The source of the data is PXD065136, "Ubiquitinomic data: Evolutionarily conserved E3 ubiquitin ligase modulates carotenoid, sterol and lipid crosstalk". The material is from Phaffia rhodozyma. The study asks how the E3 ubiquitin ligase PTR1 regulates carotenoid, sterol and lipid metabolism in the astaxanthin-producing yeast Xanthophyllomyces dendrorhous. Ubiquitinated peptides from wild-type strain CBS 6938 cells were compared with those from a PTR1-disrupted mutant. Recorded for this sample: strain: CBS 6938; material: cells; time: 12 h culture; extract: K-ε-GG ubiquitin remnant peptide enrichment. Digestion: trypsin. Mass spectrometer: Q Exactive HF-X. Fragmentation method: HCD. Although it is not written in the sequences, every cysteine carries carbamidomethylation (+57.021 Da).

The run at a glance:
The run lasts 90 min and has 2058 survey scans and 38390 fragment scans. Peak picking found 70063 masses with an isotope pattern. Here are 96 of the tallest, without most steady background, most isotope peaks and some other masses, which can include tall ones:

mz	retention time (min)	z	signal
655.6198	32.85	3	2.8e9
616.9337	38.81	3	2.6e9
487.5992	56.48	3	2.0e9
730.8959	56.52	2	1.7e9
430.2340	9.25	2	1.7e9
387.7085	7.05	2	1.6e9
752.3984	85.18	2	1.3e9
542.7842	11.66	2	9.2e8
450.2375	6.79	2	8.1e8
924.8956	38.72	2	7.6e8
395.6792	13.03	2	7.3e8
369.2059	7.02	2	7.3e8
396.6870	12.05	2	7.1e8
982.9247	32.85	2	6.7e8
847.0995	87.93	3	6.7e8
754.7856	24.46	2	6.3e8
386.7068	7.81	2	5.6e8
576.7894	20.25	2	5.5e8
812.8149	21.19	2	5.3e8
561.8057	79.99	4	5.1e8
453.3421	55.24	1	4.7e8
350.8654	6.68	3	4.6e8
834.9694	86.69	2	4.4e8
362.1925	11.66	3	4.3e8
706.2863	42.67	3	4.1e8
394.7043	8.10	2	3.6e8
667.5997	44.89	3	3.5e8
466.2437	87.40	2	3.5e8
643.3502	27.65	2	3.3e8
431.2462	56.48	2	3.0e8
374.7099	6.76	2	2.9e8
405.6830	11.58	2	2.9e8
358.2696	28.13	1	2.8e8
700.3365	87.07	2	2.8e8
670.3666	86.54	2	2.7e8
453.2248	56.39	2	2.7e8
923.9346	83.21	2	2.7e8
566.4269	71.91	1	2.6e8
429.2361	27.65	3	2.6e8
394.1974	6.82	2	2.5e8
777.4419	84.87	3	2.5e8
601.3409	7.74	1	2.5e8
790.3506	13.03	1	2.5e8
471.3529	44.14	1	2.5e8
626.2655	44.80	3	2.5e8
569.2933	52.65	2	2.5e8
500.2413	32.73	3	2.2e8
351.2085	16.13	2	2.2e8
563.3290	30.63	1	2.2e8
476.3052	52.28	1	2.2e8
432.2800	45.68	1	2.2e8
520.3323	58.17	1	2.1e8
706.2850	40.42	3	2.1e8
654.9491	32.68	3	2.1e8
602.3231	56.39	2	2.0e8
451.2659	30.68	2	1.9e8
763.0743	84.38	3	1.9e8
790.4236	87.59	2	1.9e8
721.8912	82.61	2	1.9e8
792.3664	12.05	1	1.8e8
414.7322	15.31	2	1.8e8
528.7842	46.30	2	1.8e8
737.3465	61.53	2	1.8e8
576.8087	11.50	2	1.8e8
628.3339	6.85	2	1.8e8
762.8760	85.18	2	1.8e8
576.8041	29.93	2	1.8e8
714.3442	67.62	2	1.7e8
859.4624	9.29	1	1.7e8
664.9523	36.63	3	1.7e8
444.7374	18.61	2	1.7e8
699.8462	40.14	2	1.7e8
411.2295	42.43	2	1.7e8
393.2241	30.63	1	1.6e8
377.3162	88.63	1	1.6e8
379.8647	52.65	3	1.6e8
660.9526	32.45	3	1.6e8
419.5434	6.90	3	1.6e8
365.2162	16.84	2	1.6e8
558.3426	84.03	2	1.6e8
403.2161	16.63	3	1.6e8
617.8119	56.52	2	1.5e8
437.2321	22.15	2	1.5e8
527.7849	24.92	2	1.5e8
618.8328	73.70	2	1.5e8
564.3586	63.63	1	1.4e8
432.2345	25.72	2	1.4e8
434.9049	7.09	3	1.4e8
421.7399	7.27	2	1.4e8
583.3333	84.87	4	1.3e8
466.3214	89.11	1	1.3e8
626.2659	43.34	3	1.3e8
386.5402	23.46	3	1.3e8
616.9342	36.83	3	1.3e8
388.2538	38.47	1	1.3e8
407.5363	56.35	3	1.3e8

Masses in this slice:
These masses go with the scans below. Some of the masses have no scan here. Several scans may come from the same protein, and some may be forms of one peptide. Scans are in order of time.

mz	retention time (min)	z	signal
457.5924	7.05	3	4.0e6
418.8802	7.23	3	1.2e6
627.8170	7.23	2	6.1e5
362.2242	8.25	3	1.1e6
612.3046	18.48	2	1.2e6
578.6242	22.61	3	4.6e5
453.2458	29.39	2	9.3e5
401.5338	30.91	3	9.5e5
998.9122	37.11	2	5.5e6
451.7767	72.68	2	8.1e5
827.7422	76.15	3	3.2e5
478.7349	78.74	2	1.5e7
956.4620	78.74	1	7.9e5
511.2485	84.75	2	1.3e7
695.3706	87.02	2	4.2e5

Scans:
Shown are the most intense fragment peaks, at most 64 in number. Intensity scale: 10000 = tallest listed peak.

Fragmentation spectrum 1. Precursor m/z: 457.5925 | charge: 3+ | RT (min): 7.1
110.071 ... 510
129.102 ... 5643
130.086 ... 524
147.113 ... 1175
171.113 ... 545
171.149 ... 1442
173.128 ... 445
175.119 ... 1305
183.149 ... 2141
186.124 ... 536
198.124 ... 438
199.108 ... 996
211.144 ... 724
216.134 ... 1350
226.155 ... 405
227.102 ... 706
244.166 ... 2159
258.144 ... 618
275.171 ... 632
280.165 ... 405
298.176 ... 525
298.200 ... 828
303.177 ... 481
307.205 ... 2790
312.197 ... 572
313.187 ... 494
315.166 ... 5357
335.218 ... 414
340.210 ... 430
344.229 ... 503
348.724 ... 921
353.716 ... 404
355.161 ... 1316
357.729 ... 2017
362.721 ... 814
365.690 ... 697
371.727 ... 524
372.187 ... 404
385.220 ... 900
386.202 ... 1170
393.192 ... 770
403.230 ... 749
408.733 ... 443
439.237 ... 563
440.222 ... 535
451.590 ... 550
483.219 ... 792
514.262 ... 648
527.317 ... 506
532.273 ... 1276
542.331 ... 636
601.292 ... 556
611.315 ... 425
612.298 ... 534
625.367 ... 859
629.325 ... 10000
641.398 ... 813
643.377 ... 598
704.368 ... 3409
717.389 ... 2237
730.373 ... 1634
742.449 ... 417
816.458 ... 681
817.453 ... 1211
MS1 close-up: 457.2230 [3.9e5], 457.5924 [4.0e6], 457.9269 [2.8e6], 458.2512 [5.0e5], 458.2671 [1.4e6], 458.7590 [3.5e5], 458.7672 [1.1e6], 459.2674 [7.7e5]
Proposed peptides:
#1 SKKPTVTPEQQK, probability 99%
Fragment ions: 129.10 -> y1-H2O, 130.09 -> y1-NH3, 147.11 -> y1, 198.12 -> b2-H2O, 199.11 -> b2-NH3, 216.13 -> b2, 226.16 -> internal KP, 227.10 -> internal PE, 258.14 -> y2-NH3, 275.17 -> y2, 280.17 -> internal PTV-H2O, 298.18 -> internal PTV, 312.20 -> b6-H2O^2+, 315.17 -> y5^2+, 344.23 -> b3, 355.16 -> internal PEQ, 362.72 -> b7-H2O^2+, 365.69 -> y6^2+, 371.73 -> b7^2+, 385.22 -> y3-H2O, 386.20 -> y3-NH3, 403.23 -> y3, 451.59 -> prec-H2O^3+, 483.22 -> internal PEQQ, 514.26 -> y4-H2O, 532.27 -> y4, 542.33 -> b5, 611.32 -> y5-H2O, 612.30 -> y5-NH3, 629.33 -> y5, 641.40 -> b6, 730.37 -> y6, 742.45 -> b7

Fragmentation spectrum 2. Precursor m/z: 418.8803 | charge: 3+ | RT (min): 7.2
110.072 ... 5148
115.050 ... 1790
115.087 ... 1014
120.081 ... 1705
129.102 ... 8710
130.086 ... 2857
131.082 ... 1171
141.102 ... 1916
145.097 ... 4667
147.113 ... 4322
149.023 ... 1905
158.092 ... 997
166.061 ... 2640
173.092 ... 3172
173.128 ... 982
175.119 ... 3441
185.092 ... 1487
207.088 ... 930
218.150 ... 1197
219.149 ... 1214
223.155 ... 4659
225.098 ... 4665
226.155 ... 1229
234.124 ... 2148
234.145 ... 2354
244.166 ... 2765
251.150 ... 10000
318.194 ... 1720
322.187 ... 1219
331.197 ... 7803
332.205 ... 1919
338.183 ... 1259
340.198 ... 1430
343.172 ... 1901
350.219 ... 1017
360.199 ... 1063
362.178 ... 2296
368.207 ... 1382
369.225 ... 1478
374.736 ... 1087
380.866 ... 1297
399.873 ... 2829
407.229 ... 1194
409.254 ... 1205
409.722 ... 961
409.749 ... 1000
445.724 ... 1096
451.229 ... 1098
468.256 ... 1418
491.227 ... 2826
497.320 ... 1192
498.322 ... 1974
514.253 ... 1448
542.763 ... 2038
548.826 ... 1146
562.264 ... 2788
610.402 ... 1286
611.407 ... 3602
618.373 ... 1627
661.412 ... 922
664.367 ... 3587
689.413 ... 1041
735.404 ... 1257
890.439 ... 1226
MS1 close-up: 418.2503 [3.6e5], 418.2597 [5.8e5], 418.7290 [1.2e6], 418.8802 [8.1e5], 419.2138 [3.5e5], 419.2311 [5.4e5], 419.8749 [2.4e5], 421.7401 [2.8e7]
Proposed peptides:
#1 LHAEK[GG]ACPSK, probability 99%
Fragment ions: 110.07 -> imm(H), 129.10 -> y1-H2O, 130.09 -> y1-NH3, 147.11 -> y1, 223.16 -> a2, 234.15 -> y2, 251.15 -> b2, 322.19 -> b3, 331.20 -> y3, 338.18 -> b5-H2O^2+, 451.23 -> b4, 491.23 -> y4, 562.26 -> y5

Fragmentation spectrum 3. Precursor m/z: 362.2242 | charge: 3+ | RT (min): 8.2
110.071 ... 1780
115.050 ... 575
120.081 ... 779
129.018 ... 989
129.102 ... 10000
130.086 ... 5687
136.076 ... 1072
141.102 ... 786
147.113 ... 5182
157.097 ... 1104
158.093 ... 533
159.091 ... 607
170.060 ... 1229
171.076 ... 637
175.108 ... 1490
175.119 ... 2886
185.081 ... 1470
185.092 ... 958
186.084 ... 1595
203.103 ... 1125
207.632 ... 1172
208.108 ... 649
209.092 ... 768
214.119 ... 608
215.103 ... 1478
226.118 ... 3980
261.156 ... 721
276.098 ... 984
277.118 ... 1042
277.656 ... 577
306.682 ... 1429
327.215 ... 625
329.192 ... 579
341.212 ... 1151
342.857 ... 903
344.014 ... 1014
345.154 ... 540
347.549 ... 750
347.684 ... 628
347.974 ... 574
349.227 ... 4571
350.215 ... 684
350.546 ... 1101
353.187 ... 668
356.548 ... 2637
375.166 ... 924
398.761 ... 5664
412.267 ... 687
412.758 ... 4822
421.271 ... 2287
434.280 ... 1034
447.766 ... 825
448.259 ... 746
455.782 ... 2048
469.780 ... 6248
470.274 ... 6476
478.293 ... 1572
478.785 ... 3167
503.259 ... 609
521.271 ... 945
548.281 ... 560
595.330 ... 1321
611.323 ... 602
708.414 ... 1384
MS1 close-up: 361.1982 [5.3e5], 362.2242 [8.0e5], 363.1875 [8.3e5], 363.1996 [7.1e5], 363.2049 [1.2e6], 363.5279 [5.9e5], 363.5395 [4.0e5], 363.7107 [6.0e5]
Proposed peptides:
#1 TRRPTIVNK, probability 98%
Fragment ions: 129.10 -> y1-H2O, 130.09 -> y1-NH3, 147.11 -> y1, 207.63 -> b3^2+, 261.16 -> y2, 306.68 -> b5^2+, 356.55 -> prec-NH3^3+, 412.76 -> b7^2+, 469.78 -> b8^2+, 595.33 -> b5-NH3, 708.41 -> b6-NH3

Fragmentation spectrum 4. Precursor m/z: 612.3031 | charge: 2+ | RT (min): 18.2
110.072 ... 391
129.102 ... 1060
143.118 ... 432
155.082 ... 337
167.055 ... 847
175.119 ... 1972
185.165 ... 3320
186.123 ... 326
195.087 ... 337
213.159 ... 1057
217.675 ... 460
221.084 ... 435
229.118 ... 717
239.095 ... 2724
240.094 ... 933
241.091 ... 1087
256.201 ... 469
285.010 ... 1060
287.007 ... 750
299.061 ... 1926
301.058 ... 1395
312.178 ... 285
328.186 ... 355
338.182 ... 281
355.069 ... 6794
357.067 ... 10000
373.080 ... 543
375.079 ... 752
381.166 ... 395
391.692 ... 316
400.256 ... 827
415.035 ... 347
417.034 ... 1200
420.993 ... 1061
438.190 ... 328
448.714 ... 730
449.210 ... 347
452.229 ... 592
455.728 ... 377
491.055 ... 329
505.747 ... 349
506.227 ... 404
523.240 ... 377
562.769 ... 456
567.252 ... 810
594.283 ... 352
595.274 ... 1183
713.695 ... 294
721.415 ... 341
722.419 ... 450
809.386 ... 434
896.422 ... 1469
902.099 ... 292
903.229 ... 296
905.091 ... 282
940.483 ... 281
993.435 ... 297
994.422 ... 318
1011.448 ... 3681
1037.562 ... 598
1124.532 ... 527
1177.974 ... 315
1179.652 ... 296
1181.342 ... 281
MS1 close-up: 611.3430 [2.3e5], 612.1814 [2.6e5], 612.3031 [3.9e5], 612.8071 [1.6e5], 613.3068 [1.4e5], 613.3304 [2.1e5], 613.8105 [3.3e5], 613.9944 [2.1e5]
Proposed peptides:
#1 VLDSK[GG]DNYR, probability 99%
Fragment ions: 175.12 -> y1, 185.17 -> a2, 213.16 -> b2, 328.19 -> b3, 338.18 -> y2, 448.71 -> y6^2+, 452.23 -> y3, 506.23 -> y7^2+, 562.77 -> y8^2+, 567.25 -> y4, 809.39 -> y5, 896.42 -> y6, 993.44 -> y7-H2O, 994.42 -> y7-NH3, 1011.45 -> y7, 1124.53 -> y8

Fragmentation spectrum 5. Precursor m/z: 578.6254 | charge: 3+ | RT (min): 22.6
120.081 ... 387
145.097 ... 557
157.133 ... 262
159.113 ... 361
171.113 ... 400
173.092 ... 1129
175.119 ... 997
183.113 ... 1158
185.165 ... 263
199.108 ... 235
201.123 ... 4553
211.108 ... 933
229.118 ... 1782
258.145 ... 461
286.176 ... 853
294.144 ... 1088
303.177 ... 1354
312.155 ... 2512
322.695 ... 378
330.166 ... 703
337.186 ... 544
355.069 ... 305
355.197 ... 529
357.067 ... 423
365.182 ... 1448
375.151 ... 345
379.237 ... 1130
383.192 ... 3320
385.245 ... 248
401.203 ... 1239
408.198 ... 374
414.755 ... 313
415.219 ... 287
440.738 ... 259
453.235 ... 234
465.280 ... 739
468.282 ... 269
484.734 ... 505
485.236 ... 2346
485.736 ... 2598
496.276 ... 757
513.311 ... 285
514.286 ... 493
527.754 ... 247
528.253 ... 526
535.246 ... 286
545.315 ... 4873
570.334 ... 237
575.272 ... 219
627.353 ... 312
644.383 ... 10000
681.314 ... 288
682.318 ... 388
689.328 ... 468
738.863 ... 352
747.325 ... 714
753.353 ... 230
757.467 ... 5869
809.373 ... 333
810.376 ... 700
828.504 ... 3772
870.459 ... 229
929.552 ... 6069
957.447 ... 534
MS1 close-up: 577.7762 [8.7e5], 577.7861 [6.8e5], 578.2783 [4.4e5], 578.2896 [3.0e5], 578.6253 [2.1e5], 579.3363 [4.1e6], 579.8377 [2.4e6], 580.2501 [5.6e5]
Proposed peptides:
#1 SGLVDIHHKPDGSSER, probability 90%
Fragment ions: 175.12 -> y1, 258.15 -> b3, 535.25 -> y5, 575.27 -> y10^2+, 689.33 -> y12^2+, 738.86 -> y13^2+, 747.33 -> y7

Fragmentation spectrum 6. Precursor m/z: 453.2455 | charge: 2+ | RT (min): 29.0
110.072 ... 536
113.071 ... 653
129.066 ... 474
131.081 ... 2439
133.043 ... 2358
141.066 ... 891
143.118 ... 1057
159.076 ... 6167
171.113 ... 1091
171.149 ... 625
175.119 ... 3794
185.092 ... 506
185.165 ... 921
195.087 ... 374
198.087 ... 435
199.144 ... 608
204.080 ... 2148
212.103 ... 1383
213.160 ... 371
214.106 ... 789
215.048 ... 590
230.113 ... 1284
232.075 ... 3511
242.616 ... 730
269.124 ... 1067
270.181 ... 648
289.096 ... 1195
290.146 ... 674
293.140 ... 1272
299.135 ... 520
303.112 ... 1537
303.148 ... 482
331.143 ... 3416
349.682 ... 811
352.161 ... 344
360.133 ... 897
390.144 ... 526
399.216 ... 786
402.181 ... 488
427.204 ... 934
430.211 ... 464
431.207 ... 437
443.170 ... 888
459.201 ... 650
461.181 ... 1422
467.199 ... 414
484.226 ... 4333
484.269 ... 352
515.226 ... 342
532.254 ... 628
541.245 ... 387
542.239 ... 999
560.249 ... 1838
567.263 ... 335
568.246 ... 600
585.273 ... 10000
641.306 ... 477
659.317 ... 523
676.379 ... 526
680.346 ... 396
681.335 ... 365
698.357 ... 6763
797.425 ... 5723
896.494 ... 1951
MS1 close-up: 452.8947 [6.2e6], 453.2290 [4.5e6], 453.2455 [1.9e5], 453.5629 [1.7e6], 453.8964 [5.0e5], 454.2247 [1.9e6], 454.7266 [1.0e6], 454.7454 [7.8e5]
Proposed peptides: unassigned
Some peaks fit a peptide that may have been co-isolated: TGACAVVITGHDR (3+), giving 159.08 -> b2, 175.12 -> y1, 230.11 -> b3, 290.15 -> y2, 390.14 -> b4, 427.20 -> y3, 461.18 -> b5, 484.23 -> y4, 560.25 -> b6, 585.27 -> y5, 659.32 -> b7, 698.36 -> y6, 797.43 -> y7, 896.49 -> y8

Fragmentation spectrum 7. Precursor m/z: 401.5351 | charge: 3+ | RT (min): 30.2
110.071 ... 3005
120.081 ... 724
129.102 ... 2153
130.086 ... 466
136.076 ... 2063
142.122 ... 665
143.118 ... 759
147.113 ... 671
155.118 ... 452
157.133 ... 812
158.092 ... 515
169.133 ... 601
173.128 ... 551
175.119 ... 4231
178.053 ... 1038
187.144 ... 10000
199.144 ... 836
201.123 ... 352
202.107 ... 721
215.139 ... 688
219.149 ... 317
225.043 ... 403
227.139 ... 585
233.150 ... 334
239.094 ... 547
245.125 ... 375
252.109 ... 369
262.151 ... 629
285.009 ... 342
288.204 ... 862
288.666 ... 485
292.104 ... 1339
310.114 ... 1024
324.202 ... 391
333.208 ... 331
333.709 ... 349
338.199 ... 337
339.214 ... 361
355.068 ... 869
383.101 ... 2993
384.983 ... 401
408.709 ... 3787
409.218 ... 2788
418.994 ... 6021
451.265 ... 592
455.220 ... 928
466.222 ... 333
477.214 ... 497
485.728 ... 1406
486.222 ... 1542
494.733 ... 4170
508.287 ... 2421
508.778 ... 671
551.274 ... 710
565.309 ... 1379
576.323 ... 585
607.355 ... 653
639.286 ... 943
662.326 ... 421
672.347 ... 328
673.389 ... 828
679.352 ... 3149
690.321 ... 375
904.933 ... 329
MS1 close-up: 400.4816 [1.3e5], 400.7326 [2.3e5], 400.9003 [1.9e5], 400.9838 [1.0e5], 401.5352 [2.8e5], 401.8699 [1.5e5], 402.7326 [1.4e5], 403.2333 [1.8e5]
Proposed peptides:
#1 TIGDHNNYLR, probability 99%
Fragment ions: 110.07 -> imm(H), 136.08 -> imm(Y), 158.09 -> y1-NH3, 175.12 -> y1, 187.14 -> a2, 215.14 -> b2, 252.11 -> internal HN, 288.20 -> y2, 310.11 -> internal GDH, 408.71 -> y6^2+, 451.27 -> y3, 466.22 -> y7^2+, 485.73 -> y8-H2O^2+, 486.22 -> y8-NH3^2+, 494.73 -> y8^2+, 551.27 -> y9^2+, 565.31 -> y4, 662.33 -> y5-NH3, 679.35 -> y5

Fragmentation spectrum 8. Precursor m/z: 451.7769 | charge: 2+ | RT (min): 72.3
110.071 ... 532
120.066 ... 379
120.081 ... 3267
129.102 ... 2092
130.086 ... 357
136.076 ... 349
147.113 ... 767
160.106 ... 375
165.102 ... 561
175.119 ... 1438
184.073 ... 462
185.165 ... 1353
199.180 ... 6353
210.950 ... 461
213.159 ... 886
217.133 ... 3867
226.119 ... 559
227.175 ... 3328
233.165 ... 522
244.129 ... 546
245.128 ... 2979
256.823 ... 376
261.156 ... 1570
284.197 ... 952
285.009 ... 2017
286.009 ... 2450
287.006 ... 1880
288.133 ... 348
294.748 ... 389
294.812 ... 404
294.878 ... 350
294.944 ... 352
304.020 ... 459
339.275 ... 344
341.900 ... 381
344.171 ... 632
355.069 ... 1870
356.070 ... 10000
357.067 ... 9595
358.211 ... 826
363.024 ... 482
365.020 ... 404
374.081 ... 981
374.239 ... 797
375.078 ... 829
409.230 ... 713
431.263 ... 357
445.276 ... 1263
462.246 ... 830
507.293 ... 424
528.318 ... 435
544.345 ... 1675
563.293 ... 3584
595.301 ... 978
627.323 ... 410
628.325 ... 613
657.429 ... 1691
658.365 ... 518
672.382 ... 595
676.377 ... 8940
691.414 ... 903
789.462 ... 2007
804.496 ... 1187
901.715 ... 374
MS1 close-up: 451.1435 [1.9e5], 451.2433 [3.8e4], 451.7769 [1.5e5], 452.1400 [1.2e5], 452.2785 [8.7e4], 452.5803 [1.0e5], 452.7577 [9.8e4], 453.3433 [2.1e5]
Proposed peptides:
#1 ILLTTWR, probability 99%
Fragment ions: 175.12 -> y1, 199.18 -> a2, 227.18 -> b2, 344.17 -> y2-NH3, 462.25 -> y3, 563.29 -> y4, 658.37 -> y5-H2O, 676.38 -> y5, 789.46 -> y6

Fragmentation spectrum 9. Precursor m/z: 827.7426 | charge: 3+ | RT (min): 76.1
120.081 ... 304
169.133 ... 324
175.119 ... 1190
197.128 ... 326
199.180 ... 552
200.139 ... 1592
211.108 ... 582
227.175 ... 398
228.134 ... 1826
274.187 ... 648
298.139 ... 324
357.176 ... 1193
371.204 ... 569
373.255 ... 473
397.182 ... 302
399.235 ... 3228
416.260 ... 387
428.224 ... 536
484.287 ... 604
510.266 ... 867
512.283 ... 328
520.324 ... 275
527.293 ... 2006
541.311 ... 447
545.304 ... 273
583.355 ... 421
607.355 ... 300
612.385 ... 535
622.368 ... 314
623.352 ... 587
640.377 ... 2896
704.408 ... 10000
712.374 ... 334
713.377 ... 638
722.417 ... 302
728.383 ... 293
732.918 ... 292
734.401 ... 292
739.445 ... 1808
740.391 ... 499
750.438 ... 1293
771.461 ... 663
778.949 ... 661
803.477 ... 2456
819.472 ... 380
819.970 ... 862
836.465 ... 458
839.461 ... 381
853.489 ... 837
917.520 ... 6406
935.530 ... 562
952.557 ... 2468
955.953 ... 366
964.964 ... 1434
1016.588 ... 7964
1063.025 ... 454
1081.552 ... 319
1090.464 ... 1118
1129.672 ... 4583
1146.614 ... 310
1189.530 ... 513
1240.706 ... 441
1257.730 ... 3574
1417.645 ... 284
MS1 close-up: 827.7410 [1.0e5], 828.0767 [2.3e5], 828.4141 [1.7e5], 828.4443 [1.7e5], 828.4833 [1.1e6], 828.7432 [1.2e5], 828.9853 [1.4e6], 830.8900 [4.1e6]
Proposed peptides:
#1 NLEPVPATK[GG]EVVGEEDDALADR, probability 90%
Fragment ions: 175.12 -> y1, 200.14 -> a2, 211.11 -> b2-NH3, 228.13 -> b2, 357.18 -> b3, 527.29 -> y5-H2O, 545.30 -> y5, 955.95 -> y17-H2O^2+, 964.96 -> y17^2+, 1063.03 -> y19^2+, 1090.46 -> y10, 1189.53 -> y11, 1417.65 -> y13

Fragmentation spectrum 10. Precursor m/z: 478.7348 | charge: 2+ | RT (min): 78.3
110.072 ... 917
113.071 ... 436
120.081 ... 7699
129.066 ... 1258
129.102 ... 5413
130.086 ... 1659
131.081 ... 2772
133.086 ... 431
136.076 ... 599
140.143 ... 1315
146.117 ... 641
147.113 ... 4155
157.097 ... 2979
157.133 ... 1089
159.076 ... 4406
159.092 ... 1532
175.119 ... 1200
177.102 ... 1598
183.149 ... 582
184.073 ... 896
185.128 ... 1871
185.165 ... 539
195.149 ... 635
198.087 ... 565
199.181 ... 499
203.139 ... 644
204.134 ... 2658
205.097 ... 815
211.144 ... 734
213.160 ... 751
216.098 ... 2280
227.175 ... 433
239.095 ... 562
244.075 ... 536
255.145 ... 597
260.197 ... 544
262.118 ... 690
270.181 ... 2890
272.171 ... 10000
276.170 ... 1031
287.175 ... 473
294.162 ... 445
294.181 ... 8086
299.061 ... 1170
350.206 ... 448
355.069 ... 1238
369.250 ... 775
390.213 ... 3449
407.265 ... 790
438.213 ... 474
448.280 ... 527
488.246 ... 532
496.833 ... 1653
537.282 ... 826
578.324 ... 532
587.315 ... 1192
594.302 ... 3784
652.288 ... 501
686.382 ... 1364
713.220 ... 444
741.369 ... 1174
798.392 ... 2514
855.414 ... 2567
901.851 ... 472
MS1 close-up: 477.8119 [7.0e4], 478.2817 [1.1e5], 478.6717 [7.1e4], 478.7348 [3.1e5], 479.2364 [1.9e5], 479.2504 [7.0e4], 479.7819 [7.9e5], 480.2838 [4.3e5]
Proposed peptides:
#1 TGGFGFWGK, probability 99%
Fragment ions: 120.08 -> imm(F), 129.10 -> y1-H2O, 130.09 -> y1-NH3, 131.08 -> a2, 147.11 -> y1, 159.08 -> b2, 159.09 -> imm(W), 198.09 -> b3-H2O, 204.13 -> y2, 216.10 -> b3, 262.12 -> internal GGF, 390.21 -> y3, 537.28 -> y4, 594.30 -> y5, 741.37 -> y6, 798.39 -> y7, 855.41 -> y8

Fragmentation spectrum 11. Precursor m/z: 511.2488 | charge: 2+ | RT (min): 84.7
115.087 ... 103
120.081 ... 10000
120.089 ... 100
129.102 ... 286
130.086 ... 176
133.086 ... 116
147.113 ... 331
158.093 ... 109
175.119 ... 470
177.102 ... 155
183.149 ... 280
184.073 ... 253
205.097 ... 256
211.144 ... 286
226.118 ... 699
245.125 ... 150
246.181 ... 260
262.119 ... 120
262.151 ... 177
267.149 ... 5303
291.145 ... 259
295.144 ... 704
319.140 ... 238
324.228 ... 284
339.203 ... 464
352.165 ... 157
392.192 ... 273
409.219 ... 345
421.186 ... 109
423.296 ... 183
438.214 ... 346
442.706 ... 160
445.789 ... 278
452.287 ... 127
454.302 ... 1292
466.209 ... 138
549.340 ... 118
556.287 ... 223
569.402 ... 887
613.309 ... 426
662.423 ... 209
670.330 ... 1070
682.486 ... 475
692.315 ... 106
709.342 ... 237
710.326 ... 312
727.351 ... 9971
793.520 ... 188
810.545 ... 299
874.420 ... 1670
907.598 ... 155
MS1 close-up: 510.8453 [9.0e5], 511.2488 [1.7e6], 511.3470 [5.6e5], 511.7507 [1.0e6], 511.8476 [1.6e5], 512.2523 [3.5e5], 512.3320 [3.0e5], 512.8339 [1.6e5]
Proposed peptides:
#1 FFGGGFFSR, probability 99%
Fragment ions: 120.08 -> imm(F), 158.09 -> y1-NH3, 175.12 -> y1, 177.10 -> internal FG-CO, 205.10 -> internal FG, 245.13 -> y2-NH3, 262.12 -> internal FGG, 262.15 -> y2, 267.15 -> a2, 295.14 -> b2, 319.14 -> internal FGGG, 352.17 -> b3, 392.19 -> y3-NH3, 409.22 -> y3, 438.21 -> a5, 466.21 -> b5, 556.29 -> y4, 613.31 -> y5, 670.33 -> y6, 709.34 -> y7-H2O, 710.33 -> y7-NH3, 727.35 -> y7, 874.42 -> y8
Likely interfering peptide: LPQIPLIVK (2+), giving 147.11 -> y1, 211.14 -> b2, 246.18 -> y2, 339.20 -> b3, 452.29 -> b4, 549.34 -> b5, 569.40 -> y5, 662.42 -> b6, 682.49 -> y6, 810.55 -> y7, 907.60 -> y8

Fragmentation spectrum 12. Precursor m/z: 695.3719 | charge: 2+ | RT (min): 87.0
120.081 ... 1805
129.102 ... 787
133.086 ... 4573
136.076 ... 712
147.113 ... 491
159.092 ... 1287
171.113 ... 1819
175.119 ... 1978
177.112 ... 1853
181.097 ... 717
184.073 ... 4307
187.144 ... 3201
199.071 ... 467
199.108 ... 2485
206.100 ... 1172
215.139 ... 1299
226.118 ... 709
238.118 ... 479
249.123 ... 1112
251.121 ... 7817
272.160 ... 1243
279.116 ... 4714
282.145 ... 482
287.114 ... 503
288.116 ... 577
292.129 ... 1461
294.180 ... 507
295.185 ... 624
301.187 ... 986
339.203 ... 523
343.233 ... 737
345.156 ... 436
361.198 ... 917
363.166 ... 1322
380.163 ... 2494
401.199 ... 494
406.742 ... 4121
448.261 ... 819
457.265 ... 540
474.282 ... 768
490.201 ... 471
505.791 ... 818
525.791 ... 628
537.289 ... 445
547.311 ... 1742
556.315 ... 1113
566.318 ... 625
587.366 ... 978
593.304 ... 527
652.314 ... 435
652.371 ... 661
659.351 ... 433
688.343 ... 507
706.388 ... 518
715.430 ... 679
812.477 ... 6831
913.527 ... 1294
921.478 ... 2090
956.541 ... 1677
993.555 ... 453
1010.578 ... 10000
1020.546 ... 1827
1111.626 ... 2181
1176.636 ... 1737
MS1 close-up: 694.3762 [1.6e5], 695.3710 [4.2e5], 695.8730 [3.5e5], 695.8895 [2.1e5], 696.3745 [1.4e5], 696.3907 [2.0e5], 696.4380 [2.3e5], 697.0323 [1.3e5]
Proposed peptides:
#1 MFTPTPQLLWR, probability 99%
Fragment ions: 120.08 -> imm(F), 159.09 -> imm(W), 171.11 -> internal TP-CO, 175.12 -> y1, 181.10 -> internal TP-H2O, 199.11 -> internal TP, 226.12 -> internal PQ, 249.12 -> internal FT, 251.12 -> a2, 279.12 -> b2, 339.20 -> internal PQL, 361.20 -> y2, 380.16 -> b3, 406.74 -> y6^2+, 448.26 -> y7-H2O^2+, 457.27 -> y7^2+, 474.28 -> y3, 505.79 -> y8^2+, 547.31 -> y9-H2O^2+, 556.32 -> y9^2+, 587.37 -> y4, 715.43 -> y5, 812.48 -> y6, 913.53 -> y7, 993.56 -> y8-NH3, 1010.58 -> y8, 1111.63 -> y9

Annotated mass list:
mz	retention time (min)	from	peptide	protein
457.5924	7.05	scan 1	SKKPTVTPEQQK	Molecular chaperone (DnaJ superfamily) (A0A0F7SR43)
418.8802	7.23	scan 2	LHAEK[GG]ACPSK	Molecular chaperone (DnaJ superfamily) (A0A0F7SR43)
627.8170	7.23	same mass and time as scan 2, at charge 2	LHAEK[GG]ACPSK	Molecular chaperone (DnaJ superfamily) (A0A0F7SR43)
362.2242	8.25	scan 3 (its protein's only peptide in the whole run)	TRRPTIVNK	Uncharacterized protein (A0A0F7SQZ9) (rests on one peptide)
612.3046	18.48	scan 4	VLDSK[GG]DNYR	Rho gtpase activation protein (A0A0F7SGV9)
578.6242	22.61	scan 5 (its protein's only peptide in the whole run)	SGLVDIHHKPDGSSER	Uncharacterized protein (A0A0F7SQ01) (rests on one peptide)
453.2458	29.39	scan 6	unknown	-
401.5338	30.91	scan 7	TIGDHNNYLR	Rho gtpase activation protein (A0A0F7SGV9)
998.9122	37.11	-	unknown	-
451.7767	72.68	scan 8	ILLTTWR	Molecular chaperone (DnaJ superfamily) (A0A0F7SR43)
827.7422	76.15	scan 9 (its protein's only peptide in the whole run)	NLEPVPATK[GG]EVVGEEDDALADR	Vacuolar assembly protein did2 (A0A0F7SLM0) (rests on one peptide)
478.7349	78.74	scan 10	TGGFGFWGK	Molecular chaperone (DnaJ superfamily) (A0A0F7SR43)
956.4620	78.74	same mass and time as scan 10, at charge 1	TGGFGFWGK	Molecular chaperone (DnaJ superfamily) (A0A0F7SR43)
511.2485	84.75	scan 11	FFGGGFFSR	Molecular chaperone (DnaJ superfamily) (A0A0F7SR43)
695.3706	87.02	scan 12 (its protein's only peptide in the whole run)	MFTPTPQLLWR	Predicted small membrane protein (A0A0F7SLC3) (rests on one peptide)

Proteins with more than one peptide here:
- Scans 1, 2, 8, 10 and 11: 5 peptides of Molecular chaperone (DnaJ superfamily) (A0A0F7SR43, Phaffia rhodozyma). These scans cover residues 226-237, 326-334, 387-393, 475-484 and 542-550 of its 565 residues.
- Scans 4 and 7: 2 peptides of Rho gtpase activation protein (A0A0F7SGV9, Phaffia rhodozyma). These scans cover residues 549-557 and 590-599 of its 742 residues.